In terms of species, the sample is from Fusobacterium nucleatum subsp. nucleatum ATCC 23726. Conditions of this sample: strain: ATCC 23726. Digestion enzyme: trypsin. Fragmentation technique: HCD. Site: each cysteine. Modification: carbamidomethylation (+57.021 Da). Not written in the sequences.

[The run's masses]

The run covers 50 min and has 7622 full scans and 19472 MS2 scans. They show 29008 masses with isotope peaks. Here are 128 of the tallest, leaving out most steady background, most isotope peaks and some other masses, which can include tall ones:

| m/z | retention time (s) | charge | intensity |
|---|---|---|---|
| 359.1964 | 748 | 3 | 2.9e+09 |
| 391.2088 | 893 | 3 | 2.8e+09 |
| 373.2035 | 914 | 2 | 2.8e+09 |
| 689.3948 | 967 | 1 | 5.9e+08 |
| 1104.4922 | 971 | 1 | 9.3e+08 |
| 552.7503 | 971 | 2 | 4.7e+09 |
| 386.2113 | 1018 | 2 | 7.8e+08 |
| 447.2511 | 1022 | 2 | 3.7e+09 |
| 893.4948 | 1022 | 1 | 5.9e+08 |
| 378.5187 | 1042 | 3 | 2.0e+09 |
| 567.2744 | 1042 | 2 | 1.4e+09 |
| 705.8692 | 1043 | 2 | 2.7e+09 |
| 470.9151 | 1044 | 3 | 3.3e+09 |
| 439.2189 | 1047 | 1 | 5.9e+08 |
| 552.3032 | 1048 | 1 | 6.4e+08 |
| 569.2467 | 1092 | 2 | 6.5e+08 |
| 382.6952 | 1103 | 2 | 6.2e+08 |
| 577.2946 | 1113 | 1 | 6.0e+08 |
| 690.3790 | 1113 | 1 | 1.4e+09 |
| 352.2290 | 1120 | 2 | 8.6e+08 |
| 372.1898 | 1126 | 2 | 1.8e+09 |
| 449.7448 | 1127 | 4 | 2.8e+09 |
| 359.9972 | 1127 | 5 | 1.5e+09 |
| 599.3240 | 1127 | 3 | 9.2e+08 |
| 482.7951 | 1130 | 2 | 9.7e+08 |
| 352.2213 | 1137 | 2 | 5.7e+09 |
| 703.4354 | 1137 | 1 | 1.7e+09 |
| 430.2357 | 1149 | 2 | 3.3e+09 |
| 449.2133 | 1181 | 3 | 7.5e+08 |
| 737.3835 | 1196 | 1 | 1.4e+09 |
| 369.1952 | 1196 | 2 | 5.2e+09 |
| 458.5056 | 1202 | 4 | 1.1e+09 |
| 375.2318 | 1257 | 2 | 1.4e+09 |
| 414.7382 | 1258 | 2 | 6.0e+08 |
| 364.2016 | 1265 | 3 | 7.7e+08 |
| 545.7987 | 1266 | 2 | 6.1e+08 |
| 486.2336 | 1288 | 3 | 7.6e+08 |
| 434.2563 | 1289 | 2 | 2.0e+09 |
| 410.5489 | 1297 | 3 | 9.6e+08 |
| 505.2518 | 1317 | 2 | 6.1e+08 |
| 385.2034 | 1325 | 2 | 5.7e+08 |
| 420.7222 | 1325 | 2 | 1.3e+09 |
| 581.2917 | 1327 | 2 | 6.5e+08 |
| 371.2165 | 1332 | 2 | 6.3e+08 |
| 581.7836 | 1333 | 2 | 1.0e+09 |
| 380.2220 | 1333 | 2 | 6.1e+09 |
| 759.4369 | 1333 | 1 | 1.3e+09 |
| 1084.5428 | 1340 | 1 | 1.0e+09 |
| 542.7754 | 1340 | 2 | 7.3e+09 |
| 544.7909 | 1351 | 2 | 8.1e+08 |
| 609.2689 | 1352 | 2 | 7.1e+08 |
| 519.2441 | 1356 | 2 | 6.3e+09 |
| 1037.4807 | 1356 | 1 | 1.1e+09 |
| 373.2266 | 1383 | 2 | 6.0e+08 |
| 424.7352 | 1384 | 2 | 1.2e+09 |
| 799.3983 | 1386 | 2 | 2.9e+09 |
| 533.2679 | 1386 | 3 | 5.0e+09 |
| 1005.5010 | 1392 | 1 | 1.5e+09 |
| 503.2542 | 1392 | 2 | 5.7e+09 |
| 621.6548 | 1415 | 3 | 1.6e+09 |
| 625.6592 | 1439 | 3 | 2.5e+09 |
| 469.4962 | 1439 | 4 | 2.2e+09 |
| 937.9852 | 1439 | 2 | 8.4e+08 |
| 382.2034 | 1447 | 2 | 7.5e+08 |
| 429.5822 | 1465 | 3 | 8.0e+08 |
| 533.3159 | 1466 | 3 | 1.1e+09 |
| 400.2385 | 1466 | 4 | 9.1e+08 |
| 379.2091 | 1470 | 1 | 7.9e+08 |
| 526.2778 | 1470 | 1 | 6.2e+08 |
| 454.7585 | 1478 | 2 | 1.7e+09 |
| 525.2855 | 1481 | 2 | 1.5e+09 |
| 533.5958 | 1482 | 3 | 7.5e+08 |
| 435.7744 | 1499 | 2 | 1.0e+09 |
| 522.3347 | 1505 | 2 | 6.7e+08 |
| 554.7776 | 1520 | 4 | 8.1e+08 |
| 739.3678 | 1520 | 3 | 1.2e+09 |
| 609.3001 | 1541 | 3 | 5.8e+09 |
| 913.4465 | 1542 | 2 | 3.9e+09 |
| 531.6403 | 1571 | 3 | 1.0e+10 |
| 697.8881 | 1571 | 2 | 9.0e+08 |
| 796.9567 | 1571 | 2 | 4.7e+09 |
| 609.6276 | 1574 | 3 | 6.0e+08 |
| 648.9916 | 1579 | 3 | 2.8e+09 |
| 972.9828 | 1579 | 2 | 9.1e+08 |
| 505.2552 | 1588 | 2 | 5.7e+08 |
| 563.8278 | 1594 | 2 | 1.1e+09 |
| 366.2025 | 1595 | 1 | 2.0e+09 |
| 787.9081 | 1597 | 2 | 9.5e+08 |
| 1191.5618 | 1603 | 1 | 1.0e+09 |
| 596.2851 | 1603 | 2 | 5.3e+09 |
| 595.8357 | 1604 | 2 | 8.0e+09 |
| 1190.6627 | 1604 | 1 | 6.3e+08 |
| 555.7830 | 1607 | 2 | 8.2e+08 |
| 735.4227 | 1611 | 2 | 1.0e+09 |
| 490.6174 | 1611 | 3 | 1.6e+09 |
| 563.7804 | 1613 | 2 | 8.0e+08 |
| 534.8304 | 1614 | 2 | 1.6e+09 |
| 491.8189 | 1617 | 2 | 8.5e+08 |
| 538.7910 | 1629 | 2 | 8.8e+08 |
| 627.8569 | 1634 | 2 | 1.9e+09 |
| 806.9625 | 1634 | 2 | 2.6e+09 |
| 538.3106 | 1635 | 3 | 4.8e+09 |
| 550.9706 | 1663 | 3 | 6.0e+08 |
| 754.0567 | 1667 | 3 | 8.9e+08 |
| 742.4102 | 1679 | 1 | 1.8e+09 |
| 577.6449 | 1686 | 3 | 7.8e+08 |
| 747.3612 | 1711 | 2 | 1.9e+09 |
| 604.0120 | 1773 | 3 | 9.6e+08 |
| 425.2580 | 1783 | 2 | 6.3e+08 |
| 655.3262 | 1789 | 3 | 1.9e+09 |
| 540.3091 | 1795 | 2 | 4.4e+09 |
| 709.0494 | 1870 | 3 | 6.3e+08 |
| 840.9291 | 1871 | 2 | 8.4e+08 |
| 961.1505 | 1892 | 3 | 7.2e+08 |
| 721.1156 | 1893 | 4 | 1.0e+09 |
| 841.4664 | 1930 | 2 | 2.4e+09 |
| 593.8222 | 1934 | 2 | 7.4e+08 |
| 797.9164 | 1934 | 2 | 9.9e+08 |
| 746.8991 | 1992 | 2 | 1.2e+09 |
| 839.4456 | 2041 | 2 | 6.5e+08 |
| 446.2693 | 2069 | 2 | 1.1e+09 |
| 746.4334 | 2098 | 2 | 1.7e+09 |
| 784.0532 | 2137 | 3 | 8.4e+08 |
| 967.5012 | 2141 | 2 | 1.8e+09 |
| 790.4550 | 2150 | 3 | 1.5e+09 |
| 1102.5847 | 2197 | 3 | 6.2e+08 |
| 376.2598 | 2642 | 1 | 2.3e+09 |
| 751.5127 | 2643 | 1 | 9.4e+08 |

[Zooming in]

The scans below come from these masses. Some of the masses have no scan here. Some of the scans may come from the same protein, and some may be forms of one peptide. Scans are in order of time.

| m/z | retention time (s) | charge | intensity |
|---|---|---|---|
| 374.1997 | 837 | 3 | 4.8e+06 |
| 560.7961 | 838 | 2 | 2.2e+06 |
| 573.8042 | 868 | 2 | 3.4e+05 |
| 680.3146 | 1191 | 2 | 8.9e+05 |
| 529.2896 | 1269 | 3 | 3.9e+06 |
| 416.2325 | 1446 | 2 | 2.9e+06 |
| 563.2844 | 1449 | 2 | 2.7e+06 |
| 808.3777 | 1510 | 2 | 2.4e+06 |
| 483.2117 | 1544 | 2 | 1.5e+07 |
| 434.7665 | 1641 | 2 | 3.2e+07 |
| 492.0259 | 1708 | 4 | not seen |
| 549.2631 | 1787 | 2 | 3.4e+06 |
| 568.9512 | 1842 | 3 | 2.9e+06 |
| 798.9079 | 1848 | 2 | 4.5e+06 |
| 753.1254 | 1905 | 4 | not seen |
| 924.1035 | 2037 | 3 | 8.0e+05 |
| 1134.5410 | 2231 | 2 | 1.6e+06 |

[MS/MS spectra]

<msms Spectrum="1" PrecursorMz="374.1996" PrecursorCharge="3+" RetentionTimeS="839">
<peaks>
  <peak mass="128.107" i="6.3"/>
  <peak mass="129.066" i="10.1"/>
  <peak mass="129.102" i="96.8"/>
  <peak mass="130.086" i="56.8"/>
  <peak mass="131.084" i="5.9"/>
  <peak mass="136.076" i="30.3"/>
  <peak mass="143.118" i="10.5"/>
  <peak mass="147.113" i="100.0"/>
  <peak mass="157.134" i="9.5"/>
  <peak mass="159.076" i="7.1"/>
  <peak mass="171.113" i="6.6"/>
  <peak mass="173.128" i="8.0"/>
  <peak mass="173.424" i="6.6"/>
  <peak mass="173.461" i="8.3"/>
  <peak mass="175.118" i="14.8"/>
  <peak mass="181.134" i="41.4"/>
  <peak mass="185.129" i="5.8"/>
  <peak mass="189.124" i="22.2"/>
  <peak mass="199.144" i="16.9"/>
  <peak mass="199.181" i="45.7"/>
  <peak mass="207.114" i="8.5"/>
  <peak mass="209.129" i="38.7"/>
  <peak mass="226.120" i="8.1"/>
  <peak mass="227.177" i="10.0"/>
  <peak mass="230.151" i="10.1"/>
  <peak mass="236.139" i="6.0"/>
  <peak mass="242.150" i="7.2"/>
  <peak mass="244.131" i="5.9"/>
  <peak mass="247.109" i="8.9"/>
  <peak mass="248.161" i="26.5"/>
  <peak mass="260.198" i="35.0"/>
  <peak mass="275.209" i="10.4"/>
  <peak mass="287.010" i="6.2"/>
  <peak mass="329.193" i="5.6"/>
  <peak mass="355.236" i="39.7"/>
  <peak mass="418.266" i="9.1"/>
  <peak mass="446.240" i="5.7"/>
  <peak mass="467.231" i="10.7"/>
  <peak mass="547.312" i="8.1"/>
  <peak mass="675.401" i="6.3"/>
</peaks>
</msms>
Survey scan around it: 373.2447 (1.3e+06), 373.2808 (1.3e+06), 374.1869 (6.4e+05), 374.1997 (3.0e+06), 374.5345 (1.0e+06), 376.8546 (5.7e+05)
Ions assigned: 147.113: y1, 248.161: y2, 418.266: y4, 547.312: y5, 675.401: y6, 446.240: y8++, 129.066: b2, 129.102: y1-H2O, 130.086: y1-NH3, 230.151: y2-H2O
Matches:
  AGTTDKEAVTK, confident, 99%
Protein: Receptor family ligand-binding protein (HMPREF0397_0475, D5RB90)

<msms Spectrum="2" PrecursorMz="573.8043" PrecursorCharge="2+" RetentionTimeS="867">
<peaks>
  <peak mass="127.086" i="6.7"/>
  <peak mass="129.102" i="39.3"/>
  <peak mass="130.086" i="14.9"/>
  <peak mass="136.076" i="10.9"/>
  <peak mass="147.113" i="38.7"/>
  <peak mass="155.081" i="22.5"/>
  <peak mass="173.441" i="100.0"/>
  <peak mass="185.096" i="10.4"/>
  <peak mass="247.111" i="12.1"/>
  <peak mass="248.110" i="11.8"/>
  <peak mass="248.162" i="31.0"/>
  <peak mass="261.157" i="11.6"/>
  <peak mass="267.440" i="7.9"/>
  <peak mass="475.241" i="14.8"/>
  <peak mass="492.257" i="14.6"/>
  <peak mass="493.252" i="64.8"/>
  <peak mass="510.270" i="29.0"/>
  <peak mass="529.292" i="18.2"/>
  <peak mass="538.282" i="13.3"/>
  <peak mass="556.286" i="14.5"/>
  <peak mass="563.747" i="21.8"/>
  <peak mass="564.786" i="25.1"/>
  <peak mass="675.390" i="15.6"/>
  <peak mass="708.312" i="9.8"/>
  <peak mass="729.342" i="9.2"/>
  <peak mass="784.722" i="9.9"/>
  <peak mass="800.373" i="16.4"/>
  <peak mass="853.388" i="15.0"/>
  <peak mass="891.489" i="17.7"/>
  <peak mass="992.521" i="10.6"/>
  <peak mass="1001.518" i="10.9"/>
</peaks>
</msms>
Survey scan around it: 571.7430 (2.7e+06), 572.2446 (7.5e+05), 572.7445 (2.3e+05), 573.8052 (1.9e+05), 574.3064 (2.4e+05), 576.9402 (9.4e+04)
Compared with scan 1, the neutral mass is about 26.02 Da heavier. Recurring here: that scan's y1 and y2. Moved by the same mass: scan 1's b2 to 155.081.
Ions assigned: 147.113: y1, 248.162: y2, 891.489: y8, 992.521: y9, 155.081: b2, 729.342: b7, 800.373: b8, 129.102: y1-H2O, 130.086: y1-NH3, 529.292: y5-H2O, 127.086: a2
Matches:
  [+26.0157]-AGTTDKEAVTK, leaning, 75%
  none of these, doubtful, 25%
Protein: Receptor family ligand-binding protein (HMPREF0397_0475, D5RB90), if the peptide is right

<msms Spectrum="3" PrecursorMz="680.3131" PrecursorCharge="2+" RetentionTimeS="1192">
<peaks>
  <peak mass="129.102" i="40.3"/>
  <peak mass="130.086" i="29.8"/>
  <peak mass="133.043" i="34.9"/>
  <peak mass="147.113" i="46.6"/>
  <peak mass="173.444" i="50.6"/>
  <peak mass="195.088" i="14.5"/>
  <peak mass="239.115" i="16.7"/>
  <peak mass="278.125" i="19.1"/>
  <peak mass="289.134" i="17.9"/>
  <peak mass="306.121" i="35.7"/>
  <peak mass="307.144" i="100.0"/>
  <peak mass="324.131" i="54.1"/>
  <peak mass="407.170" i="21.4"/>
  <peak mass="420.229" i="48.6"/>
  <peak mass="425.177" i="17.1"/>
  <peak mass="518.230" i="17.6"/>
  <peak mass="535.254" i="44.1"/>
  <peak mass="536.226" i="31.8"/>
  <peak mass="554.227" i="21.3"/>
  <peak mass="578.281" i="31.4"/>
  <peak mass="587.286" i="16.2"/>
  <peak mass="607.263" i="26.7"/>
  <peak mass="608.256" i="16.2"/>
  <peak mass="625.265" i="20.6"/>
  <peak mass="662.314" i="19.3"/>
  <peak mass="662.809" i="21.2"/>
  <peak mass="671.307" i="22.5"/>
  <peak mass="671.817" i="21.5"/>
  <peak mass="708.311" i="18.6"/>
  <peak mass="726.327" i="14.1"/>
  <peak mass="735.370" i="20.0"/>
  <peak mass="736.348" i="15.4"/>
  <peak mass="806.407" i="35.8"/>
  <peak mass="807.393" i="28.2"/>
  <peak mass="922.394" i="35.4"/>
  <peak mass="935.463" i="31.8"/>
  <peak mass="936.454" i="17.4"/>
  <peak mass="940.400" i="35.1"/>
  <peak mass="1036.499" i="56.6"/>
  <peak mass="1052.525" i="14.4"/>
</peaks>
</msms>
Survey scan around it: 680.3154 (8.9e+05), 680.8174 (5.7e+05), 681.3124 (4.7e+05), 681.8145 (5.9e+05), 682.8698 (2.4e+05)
Ions assigned: 147.113: y1, 307.144: y2, 420.229: y3, 535.254: y4, 735.370: y6, 806.407: y7, 935.463: y8, 1036.499: y9, 587.286: y10++, 324.131: b3, 425.177: b4, 554.227: b5, 625.265: b6, 940.400: b9, 607.263: b11++, 129.102: y1-H2O, 130.086: y1-NH3, 289.134: y2-H2O, 518.230: y4-NH3, 578.281: y10-H2O++, 306.121: b3-H2O, 407.170: b4-H2O, 922.394: b9-H2O, 671.307: precursor-H2O++, 195.088: int. GH, 239.115: int. HT, 133.043: imm C(cam)
Matches:
  EGHTEATVDLCK, confident, 99%
Protein: Riboflavin biosynthesis protein RibBA (ribA, D5RAX5)

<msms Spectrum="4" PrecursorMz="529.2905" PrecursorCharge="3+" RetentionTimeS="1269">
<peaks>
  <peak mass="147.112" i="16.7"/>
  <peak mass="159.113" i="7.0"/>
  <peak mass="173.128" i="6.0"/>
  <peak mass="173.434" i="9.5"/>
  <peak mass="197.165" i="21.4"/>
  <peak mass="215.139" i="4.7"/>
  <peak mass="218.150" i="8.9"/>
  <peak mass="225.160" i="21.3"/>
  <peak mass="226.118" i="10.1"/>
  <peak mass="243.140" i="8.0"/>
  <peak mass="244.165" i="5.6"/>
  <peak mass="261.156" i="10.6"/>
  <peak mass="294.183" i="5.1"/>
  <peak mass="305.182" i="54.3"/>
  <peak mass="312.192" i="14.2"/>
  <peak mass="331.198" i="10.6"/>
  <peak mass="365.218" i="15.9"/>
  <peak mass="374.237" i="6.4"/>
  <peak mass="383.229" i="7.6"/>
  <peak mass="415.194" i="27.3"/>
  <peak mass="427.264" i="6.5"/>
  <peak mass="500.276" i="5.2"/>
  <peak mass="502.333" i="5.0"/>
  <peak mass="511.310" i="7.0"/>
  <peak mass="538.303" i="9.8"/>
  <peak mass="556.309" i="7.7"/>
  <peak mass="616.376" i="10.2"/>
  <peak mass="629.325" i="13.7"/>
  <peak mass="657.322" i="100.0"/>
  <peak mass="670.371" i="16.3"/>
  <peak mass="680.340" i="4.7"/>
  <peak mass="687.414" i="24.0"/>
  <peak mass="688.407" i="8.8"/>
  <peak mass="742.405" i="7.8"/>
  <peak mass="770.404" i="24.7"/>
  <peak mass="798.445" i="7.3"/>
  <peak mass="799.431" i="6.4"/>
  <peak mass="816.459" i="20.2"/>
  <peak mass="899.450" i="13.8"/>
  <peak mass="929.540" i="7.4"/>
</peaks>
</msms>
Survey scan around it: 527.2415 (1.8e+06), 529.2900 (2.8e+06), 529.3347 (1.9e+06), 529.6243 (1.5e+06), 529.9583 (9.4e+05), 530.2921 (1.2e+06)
Ions assigned: 147.112: y1, 261.156: y2, 374.237: y3, 502.333: y4, 616.376: y5, 687.414: y6, 816.459: y7, 929.540: y8, 415.194: b3, 657.322: b5, 770.404: b6, 899.450: b7, 798.445: y7-H2O, 799.431: y7-NH3, 629.325: a5, 742.405: a6, 427.264: int. ANKI
Matches:
  REEIEIEANKINK, confident, 99%
Protein: Riboflavin biosynthesis protein RibBA (ribA, D5RAX5)

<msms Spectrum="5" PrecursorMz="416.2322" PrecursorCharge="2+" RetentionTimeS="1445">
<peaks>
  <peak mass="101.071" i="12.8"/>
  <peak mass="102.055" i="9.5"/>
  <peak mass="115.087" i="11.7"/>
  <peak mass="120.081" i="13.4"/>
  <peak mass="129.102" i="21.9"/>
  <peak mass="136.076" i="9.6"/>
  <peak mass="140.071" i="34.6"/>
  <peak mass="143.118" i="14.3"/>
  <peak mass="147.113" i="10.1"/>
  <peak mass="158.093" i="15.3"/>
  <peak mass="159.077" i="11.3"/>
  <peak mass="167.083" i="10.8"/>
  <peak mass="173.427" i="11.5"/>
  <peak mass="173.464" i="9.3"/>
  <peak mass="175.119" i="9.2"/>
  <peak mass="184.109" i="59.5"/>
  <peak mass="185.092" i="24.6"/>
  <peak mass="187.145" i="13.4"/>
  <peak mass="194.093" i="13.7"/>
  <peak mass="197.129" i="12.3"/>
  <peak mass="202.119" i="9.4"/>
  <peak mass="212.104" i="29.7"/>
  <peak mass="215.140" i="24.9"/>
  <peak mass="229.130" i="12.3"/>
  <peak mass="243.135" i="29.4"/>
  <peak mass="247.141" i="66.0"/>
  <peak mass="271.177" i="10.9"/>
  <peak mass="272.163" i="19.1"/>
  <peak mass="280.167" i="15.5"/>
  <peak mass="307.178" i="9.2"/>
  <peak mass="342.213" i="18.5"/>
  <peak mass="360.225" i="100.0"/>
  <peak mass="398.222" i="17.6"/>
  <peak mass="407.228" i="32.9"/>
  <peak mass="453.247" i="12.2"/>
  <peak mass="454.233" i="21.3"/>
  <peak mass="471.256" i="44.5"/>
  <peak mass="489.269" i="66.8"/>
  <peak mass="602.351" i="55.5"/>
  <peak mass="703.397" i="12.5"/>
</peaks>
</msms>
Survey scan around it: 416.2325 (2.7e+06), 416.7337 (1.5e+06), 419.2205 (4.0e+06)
Ions assigned: 147.113: y1, 602.351: y6, 703.397: y7, 129.102: y1-H2O, 212.104: b2-H2O, 101.071: a1, 202.119: a2, 407.228: precursor-H2O++, 102.055: imm E
Matches:
  QTAAELAK, leaning, 65%
  none of these, doubtful, 35%
Protein: HTH domain-containing protein (EII28_12115, A0A3P1VL31), if the peptide is right

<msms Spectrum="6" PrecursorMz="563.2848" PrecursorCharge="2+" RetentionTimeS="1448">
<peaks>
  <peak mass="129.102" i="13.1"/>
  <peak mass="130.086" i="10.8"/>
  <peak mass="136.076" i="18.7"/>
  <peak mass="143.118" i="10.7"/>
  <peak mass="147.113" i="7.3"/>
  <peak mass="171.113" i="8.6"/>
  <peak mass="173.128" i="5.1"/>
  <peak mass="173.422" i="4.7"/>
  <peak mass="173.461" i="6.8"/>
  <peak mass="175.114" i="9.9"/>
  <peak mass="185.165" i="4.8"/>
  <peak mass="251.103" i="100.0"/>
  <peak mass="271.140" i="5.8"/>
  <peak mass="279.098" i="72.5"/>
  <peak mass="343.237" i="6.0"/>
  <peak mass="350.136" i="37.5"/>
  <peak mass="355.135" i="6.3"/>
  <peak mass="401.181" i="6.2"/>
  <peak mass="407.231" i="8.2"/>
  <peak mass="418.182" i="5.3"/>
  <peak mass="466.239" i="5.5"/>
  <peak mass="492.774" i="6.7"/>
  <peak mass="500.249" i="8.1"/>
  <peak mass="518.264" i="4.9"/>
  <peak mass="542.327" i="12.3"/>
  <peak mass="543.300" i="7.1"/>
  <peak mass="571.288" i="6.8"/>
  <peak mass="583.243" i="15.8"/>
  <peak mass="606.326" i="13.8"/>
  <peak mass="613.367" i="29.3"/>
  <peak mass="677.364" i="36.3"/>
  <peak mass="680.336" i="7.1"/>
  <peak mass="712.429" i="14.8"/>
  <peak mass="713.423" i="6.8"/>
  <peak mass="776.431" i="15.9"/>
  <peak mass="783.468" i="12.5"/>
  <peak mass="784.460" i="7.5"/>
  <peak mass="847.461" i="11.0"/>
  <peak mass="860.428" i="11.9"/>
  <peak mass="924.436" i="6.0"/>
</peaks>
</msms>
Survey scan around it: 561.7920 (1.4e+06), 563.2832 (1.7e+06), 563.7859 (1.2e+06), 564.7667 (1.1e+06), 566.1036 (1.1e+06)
Ions assigned: 147.113: y1, 407.231: y3, 606.326: y5, 677.364: y6, 776.431: y7, 847.461: y8, 279.098: b2, 350.136: b3, 129.102: y1-H2O, 130.086: y1-NH3, 518.264: y4-NH3, 542.327: y5-CH4SO, 613.367: y6-CH4SO, 712.429: y7-CH4SO, 783.468: y8-CH4SO, 251.103: a2, 143.118: int. AV-CO, 171.113: int. AV, 271.140: int. AAQ, 136.076: imm Y
Matches:
  DYAVAAQM[+15.9949]LK, confident, 99%
Protein: Riboflavin biosynthesis protein RibBA (ribA, D5RAX5)

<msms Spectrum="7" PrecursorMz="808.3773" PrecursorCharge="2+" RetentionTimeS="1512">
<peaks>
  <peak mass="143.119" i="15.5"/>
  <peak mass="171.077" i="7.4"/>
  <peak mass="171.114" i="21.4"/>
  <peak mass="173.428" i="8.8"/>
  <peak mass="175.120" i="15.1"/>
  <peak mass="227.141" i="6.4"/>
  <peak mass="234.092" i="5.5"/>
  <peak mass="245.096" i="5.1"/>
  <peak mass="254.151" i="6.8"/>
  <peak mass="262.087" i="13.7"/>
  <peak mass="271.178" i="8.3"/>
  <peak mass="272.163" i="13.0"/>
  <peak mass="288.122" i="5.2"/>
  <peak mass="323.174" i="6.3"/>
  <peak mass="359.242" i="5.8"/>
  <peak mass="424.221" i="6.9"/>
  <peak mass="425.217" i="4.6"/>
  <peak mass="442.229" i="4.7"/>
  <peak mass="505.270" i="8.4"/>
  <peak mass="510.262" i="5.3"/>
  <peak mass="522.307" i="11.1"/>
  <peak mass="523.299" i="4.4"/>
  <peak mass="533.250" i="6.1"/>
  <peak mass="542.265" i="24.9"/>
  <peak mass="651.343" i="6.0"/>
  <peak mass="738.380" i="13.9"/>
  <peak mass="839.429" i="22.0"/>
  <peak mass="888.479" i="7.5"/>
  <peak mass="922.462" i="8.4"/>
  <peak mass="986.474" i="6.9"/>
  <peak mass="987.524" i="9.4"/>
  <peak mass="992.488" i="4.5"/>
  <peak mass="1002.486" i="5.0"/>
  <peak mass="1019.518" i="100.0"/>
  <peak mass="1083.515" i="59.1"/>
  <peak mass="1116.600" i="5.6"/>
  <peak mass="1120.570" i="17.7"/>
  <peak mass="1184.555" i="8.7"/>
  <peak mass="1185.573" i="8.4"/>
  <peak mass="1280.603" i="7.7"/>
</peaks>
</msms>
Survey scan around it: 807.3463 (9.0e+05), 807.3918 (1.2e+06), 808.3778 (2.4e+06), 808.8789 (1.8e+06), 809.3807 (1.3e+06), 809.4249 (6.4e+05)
Ions assigned: 175.120: y1, 359.242: y3, 522.307: y4, 651.343: y5, 738.380: y6, 839.429: y7, 986.474: y8, 1083.515: y9, 542.265: y9++, 1184.555: y10, 171.114: b2, 272.163: b3, 271.178: y2-NH3, 922.462: y8-CH4SO, 1019.518: y9-CH4SO, 510.262: y9-CH4SO++, 533.250: y9-H2O++, 1120.570: y10-CH4SO, 1280.603: y11-CH4SO, 254.151: b3-H2O, 143.119: a2, 234.092: int. TC-CO, 245.096: int. PM[+15.9949], 262.087: int. TC
Matches:
  GLTCTPM[+15.9949]TSEYAIR, fairly confident, 95%
Protein: Riboflavin biosynthesis protein RibBA (ribA, D5RAX5)

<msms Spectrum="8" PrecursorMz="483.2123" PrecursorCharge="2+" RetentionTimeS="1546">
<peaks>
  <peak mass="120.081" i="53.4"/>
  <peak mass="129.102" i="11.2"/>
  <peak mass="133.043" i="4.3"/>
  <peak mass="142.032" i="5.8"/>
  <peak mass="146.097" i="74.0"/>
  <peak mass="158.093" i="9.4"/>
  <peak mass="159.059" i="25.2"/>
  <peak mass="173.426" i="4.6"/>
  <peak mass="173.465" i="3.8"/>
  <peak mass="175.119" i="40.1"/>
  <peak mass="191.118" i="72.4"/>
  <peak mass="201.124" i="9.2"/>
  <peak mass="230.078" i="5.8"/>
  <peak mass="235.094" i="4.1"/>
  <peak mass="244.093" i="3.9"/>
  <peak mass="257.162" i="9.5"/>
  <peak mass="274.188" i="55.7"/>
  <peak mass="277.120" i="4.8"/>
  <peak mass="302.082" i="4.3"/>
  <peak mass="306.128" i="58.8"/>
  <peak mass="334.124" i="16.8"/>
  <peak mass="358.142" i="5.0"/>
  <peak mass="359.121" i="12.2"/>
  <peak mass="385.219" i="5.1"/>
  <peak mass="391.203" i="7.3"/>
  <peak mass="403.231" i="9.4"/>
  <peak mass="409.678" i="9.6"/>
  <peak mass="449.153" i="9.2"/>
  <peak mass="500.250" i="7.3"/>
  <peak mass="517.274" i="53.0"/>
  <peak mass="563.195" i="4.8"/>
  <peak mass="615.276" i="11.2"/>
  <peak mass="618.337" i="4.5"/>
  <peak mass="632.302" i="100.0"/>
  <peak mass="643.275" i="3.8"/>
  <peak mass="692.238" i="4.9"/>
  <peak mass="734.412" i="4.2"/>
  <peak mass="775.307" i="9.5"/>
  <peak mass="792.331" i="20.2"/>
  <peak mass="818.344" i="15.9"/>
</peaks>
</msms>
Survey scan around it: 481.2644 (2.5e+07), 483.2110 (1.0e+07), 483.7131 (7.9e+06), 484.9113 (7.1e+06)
Ions assigned: 175.119: y1, 403.231: y3, 517.274: y4, 632.302: y5, 334.124: b3, 449.153: b4, 563.195: b5, 158.093: y1-NH3, 385.219: y3-H2O, 500.250: y4-NH3, 615.276: y5-NH3, 306.128: a3, 230.078: int. DN
Matches:
  AMMDNLDR, fairly confident, 95%
Protein: a variant or close relative of DNA-directed RNA polymerase subunit beta' (rpoC, Q8RHI7)

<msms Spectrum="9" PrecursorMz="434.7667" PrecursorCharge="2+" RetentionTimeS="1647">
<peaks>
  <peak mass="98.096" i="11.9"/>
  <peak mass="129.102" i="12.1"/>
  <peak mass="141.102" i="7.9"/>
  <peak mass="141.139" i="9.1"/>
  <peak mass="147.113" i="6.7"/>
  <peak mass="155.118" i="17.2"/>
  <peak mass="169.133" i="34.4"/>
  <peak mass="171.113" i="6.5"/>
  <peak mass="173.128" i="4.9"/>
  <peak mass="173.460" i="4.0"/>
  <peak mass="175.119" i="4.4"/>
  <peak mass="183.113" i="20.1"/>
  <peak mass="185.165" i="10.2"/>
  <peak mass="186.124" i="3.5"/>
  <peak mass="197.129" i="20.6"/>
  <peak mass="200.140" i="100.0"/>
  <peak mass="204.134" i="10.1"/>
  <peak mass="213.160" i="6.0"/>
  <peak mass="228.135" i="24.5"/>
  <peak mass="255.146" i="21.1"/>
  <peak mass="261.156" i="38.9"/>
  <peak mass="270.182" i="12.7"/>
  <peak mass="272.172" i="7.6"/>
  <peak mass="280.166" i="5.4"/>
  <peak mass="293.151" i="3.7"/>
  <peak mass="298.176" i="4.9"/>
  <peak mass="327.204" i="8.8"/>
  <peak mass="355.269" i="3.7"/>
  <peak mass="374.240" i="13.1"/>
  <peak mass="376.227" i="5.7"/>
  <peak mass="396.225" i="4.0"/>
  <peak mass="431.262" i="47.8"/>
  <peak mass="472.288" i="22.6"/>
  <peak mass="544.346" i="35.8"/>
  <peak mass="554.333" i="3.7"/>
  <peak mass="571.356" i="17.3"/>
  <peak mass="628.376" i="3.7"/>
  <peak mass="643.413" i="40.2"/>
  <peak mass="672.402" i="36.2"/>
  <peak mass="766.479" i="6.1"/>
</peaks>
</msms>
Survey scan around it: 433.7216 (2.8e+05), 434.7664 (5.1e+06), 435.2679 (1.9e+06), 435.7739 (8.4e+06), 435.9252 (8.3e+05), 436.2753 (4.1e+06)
Ions assigned: 147.113: y1, 261.156: y2, 374.240: y3, 228.135: b2, 129.102: y1-H2O, 200.140: a2
Matches:
  NIIGPLNK, doubtful, 25%
  PVIINANK, doubtful, 10%
  none of these, leaning, 65%
Different peptides fit this precursor.
Protein: Iron ABC transporter permease (EII28_02450, A0A3P1VXB1), if the peptide is right

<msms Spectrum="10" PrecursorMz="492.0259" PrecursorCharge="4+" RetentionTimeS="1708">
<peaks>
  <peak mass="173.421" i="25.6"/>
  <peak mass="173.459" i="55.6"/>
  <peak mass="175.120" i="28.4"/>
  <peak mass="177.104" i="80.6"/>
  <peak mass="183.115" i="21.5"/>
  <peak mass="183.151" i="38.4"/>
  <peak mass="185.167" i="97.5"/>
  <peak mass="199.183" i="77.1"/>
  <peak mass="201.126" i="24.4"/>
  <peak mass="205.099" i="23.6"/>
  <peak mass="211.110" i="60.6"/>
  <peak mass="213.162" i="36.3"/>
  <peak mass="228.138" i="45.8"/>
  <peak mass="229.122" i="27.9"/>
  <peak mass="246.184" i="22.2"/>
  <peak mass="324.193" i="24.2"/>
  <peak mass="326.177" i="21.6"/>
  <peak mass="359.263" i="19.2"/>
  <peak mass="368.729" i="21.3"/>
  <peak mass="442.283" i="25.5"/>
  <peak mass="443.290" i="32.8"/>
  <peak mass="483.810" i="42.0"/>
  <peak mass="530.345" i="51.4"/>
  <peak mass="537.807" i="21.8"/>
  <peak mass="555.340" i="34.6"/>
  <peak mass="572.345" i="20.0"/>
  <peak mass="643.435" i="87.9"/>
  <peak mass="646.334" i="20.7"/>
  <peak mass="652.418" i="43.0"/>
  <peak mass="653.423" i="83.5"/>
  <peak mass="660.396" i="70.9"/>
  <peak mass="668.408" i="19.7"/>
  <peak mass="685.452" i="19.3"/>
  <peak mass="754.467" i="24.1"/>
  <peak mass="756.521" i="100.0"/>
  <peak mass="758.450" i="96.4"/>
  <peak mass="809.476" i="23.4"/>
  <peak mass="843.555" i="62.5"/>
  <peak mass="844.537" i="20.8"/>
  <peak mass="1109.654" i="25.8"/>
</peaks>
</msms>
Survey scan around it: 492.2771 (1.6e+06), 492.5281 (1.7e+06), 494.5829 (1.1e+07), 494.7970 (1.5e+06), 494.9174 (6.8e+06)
Ions assigned: 246.184: y2, 1109.654: y10, 660.396: y12++, 213.162: b2, 185.167: a2
Matches:
  IVGFDNPIDGKEHIALVK, fairly confident, 90%
Protein: Riboflavin biosynthesis protein RibBA (ribA, D5RAX5)

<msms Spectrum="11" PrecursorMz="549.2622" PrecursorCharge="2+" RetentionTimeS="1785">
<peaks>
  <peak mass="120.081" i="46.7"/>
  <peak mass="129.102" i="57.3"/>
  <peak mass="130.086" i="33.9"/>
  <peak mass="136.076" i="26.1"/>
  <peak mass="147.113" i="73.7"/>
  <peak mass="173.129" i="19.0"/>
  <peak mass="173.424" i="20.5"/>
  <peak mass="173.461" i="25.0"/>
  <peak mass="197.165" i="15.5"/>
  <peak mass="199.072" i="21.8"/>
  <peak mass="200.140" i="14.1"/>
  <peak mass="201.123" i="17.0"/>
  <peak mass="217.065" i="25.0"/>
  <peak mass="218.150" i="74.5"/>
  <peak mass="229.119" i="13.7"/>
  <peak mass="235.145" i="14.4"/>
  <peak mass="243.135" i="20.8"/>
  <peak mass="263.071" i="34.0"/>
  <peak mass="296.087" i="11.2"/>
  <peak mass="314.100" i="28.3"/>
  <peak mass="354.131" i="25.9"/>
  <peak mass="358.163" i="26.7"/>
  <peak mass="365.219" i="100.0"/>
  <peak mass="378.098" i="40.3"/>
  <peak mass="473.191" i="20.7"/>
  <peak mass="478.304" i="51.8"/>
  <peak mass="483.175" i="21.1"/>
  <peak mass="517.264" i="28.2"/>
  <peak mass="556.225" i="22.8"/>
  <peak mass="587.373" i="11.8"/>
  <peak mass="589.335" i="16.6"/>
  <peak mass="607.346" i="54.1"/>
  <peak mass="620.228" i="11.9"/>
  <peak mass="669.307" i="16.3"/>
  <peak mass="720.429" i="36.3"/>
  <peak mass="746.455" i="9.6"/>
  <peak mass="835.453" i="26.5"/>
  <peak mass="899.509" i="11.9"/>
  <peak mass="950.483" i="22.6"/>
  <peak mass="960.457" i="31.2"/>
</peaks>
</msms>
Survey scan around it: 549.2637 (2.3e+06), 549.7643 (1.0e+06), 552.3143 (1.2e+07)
Ions assigned: 147.113: y1, 218.150: y2, 365.219: y3, 478.304: y4, 607.346: y5, 720.429: y6, 835.453: y7, 950.483: y8, 263.071: b2, 378.098: b3, 620.228: b5, 129.102: y1-H2O, 130.086: y1-NH3, 200.140: y2-H2O, 201.123: y2-NH3, 589.335: y5-H2O, 199.072: b2-CH4SO, 314.100: b3-CH4SO, 556.225: b5-CH4SO, 669.307: b6-CH4SO, 517.264: precursor-CH4SO++, 229.119: int. DL, 243.135: int. LE, 358.163: int. DLE, 473.191: int. DDLE, 120.081: imm F
Matches:
  M[+15.9949]DDLEIFAK, confident, 99%
Protein: Riboflavin biosynthesis protein RibBA (ribA, D5RAX5)

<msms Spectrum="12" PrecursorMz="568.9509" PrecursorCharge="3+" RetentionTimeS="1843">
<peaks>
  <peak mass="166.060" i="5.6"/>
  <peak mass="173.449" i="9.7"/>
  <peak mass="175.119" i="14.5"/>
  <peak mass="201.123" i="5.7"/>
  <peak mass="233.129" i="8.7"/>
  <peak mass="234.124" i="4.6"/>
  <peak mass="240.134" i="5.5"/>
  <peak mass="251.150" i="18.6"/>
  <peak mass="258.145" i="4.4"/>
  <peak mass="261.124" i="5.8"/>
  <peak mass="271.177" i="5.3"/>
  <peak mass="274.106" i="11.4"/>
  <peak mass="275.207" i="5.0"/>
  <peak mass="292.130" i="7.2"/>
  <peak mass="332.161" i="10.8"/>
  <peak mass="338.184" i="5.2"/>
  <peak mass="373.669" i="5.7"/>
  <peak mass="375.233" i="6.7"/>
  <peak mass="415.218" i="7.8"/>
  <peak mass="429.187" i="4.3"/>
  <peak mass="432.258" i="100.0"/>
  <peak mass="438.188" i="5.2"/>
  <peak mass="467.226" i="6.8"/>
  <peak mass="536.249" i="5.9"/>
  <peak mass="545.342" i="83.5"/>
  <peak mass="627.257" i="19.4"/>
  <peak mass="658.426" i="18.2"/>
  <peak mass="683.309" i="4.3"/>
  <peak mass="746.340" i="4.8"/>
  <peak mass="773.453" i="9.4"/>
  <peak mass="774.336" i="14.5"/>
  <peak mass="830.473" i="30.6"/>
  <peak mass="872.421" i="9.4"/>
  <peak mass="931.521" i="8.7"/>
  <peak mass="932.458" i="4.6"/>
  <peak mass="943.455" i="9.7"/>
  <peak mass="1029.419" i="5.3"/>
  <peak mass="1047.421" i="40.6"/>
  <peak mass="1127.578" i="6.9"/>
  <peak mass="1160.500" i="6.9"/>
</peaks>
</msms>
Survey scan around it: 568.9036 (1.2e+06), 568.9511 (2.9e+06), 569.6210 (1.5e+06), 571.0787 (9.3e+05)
Ions assigned: 175.119: y1, 375.233: y3, 432.258: y4, 545.342: y5, 658.426: y6, 773.453: y7, 830.473: y8, 931.521: y9, 251.150: b2, 338.184: b3, 467.226: b4, 627.257: b5, 438.188: b7++, 1047.421: b9, 1160.500: b10, 271.177: y2-NH3, 429.187: b7-H2O++, 1029.419: b9-H2O, 201.123: int. SL, 240.134: int. LGS-H2O, 258.145: int. LGS, 274.106: int. TGD
Matches:
  IHSECFTGDILGSLR, confident, 99%
Protein: Riboflavin biosynthesis protein RibBA (ribA, D5RAX5)

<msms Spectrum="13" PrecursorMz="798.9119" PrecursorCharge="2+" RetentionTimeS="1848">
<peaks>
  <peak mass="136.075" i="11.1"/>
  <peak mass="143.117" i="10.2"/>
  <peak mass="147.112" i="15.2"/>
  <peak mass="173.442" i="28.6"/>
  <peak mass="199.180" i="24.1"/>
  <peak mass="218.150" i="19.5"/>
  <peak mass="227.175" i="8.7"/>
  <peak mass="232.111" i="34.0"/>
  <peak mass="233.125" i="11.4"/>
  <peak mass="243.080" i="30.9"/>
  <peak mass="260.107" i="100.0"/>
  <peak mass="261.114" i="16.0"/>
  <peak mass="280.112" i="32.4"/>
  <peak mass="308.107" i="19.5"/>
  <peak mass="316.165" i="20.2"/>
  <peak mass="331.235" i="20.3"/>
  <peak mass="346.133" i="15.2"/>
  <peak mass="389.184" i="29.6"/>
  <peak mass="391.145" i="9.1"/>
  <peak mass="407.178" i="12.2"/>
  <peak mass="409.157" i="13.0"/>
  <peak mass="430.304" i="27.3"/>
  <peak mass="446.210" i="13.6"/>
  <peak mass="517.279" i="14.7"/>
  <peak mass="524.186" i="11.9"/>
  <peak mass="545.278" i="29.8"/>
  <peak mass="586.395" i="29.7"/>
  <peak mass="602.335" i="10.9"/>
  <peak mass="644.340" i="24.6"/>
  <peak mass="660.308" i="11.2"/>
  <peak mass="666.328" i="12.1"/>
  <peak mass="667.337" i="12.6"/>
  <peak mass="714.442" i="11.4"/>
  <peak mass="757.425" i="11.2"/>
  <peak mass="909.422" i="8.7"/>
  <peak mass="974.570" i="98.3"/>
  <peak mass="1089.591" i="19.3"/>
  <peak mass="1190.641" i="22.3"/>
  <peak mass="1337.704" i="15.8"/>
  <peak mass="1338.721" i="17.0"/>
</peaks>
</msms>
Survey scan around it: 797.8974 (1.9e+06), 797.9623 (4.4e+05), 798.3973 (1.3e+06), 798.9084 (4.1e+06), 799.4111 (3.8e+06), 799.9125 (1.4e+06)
Ions assigned: 147.112: y1, 218.150: y2, 331.235: y3, 430.304: y4, 586.395: y6, 714.442: y7, 974.570: y9, 1089.591: y10, 1190.641: y11, 1337.704: y12, 260.107: b2, 407.178: b3, 232.111: a2, 280.112: int. CF-CO, 308.107: int. CF, 389.184: int. PYQ, 391.145: int. CFT-H2O, 409.157: int. CFT, 644.340: int. PYQGVV, 136.075: imm Y
Matches:
  VCFTDPYQGVVLAK, confident, 99%
Protein: Receptor family ligand-binding protein (HMPREF0397_0475, D5RB90)

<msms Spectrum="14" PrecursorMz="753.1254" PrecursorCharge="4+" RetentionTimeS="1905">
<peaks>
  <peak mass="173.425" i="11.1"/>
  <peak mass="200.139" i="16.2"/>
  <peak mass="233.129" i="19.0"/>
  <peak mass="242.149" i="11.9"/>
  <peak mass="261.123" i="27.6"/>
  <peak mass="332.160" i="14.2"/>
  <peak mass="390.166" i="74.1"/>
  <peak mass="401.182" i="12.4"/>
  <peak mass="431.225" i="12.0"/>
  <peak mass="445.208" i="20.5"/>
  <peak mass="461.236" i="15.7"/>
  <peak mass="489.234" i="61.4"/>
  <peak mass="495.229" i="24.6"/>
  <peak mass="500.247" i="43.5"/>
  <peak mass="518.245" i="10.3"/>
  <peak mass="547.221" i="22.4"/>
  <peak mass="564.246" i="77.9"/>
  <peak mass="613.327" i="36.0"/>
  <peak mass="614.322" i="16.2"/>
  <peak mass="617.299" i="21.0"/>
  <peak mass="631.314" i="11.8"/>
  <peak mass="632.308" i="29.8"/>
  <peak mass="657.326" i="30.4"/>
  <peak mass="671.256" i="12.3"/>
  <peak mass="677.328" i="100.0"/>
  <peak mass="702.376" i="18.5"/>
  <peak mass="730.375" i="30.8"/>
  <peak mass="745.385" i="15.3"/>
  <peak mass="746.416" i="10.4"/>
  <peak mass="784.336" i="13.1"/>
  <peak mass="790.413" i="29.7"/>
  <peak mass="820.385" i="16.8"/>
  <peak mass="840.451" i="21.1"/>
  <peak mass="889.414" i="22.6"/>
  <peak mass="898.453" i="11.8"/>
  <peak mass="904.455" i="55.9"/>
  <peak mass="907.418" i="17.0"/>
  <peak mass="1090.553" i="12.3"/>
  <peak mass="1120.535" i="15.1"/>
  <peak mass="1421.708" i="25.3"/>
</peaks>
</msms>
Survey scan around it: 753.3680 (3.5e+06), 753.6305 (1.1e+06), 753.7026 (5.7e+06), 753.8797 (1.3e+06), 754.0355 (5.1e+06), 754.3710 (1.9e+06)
Ions assigned: no ion series assigned
Matches: no confident match

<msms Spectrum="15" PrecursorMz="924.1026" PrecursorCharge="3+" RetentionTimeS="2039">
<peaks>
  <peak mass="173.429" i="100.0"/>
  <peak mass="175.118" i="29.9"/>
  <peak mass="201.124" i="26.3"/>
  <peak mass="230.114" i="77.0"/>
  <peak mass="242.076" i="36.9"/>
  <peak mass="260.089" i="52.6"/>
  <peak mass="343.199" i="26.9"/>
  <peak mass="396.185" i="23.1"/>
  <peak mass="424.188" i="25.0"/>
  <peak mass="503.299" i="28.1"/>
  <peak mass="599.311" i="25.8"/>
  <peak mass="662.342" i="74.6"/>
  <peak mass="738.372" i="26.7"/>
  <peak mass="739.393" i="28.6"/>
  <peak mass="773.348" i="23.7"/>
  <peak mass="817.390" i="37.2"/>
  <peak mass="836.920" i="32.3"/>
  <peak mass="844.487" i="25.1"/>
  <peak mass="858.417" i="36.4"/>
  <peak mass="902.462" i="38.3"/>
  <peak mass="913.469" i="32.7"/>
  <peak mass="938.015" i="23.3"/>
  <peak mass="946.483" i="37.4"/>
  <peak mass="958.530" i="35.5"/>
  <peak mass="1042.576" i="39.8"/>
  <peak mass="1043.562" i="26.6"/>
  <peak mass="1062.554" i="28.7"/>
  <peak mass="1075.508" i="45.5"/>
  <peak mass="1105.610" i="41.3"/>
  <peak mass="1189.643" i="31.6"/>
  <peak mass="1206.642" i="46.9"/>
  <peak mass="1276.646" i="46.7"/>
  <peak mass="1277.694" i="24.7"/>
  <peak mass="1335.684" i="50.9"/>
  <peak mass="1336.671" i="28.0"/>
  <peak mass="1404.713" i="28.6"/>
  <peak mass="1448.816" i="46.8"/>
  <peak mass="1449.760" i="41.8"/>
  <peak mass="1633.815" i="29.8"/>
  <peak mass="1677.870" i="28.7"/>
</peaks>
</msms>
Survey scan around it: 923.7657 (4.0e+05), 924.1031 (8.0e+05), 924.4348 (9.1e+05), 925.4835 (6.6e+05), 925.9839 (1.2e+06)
Ions assigned: no ion series assigned
Matches: none found

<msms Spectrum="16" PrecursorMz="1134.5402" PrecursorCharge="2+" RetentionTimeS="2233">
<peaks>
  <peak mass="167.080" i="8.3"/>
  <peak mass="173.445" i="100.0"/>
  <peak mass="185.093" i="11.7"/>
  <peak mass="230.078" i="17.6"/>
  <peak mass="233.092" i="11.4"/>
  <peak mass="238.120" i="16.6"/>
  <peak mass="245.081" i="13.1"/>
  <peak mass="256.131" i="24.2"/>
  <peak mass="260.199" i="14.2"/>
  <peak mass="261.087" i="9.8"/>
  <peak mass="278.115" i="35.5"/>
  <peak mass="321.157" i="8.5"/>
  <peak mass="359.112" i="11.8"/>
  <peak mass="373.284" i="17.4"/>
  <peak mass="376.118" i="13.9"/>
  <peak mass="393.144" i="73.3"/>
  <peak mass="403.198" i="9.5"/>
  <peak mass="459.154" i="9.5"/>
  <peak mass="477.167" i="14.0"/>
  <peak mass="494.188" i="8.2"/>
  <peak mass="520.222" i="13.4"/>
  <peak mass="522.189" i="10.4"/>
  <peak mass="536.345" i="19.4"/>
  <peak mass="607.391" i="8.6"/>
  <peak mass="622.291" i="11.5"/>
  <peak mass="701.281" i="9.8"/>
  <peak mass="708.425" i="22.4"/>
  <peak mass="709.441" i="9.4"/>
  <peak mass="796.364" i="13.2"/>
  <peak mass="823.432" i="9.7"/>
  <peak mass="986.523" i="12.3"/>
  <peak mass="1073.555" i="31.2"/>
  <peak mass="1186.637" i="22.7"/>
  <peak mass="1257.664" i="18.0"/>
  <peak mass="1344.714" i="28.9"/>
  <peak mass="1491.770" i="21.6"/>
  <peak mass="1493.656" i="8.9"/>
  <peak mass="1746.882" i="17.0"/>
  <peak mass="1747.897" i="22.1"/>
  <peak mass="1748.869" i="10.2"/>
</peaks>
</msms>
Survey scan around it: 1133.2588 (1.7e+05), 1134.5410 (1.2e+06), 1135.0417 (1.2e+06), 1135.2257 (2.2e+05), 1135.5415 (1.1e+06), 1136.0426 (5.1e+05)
Ions assigned: 260.199: y2, 373.284: y3, 536.345: y4, 607.391: y5, 708.425: y6, 986.523: y8, 1073.555: y9, 1186.637: y10, 1257.664: y11, 1344.714: y12, 1491.770: y13, 1746.882: y16, 278.115: b2, 393.144: b3, 522.189: b4, 261.087: b2-NH3, 376.118: b3-NH3, 494.188: a4, 185.093: int. PS, 230.078: int. ND, 238.120: int. PSA-H2O, 256.131: int. PSA, 403.198: int. PSAF, 1747.897: y16 isotope
Matches:
  YNDEPSAFSALSYDTAYLLK, confident, 99%
Protein: Receptor family ligand-binding protein (HMPREF0397_0475, D5RB90)

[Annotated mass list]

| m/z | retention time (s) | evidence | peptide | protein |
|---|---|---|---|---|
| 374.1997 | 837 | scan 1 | AGTTDKEAVTK | Receptor family ligand-binding protein (D5RB90) |
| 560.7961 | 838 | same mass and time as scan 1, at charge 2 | AGTTDKEAVTK | Receptor family ligand-binding protein (D5RB90) |
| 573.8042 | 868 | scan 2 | [+26.0157]-AGTTDKEAVTK (uncertain) | Receptor family ligand-binding protein (D5RB90), if the peptide is right |
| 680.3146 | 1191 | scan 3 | EGHTEATVDLCK | ribA |
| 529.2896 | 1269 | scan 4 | REEIEIEANKINK | ribA |
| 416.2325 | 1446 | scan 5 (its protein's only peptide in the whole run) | QTAAELAK (uncertain) | HTH domain-containing protein (A0A3P1VL31), if the peptide is right (rests on one peptide) |
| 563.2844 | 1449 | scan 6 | DYAVAAQM[+15.9949]LK | ribA |
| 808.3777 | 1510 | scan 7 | GLTCTPM[+15.9949]TSEYAIR | ribA |
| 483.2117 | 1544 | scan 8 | AMMDNLDR | a variant or close relative of rpoC |
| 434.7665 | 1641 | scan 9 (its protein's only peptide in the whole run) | NIIGPLNK (only a guess) | Iron ABC transporter permease (A0A3P1VXB1), if the peptide is right (rests on one peptide) |
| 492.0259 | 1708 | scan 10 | IVGFDNPIDGKEHIALVK | ribA |
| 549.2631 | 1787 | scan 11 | M[+15.9949]DDLEIFAK | ribA |
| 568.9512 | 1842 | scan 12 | IHSECFTGDILGSLR | ribA |
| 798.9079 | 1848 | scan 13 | VCFTDPYQGVVLAK | Receptor family ligand-binding protein (D5RB90) |
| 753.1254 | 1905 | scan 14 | unlabelled | - |
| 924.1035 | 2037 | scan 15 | unlabelled | - |
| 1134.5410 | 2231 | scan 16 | YNDEPSAFSALSYDTAYLLK | Receptor family ligand-binding protein (D5RB90) |

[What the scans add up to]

- Scans 1, 13 and 16: 3 peptides of Receptor family ligand-binding protein (HMPREF0397_0475, D5RB90). These scans cover residues 148-161, 304-323 and 329-339 of its 383 residues. Scan 2 may belong here too.
- Scans 3, 4, 6, 7, 10, 11 and 12: 7 peptides of Riboflavin biosynthesis protein RibBA (ribA, D5RAX5). These scans cover residues 53-66, 140-151, 174-182, 222-239, 252-266, 331-340 and 370-382 of its 399 residues.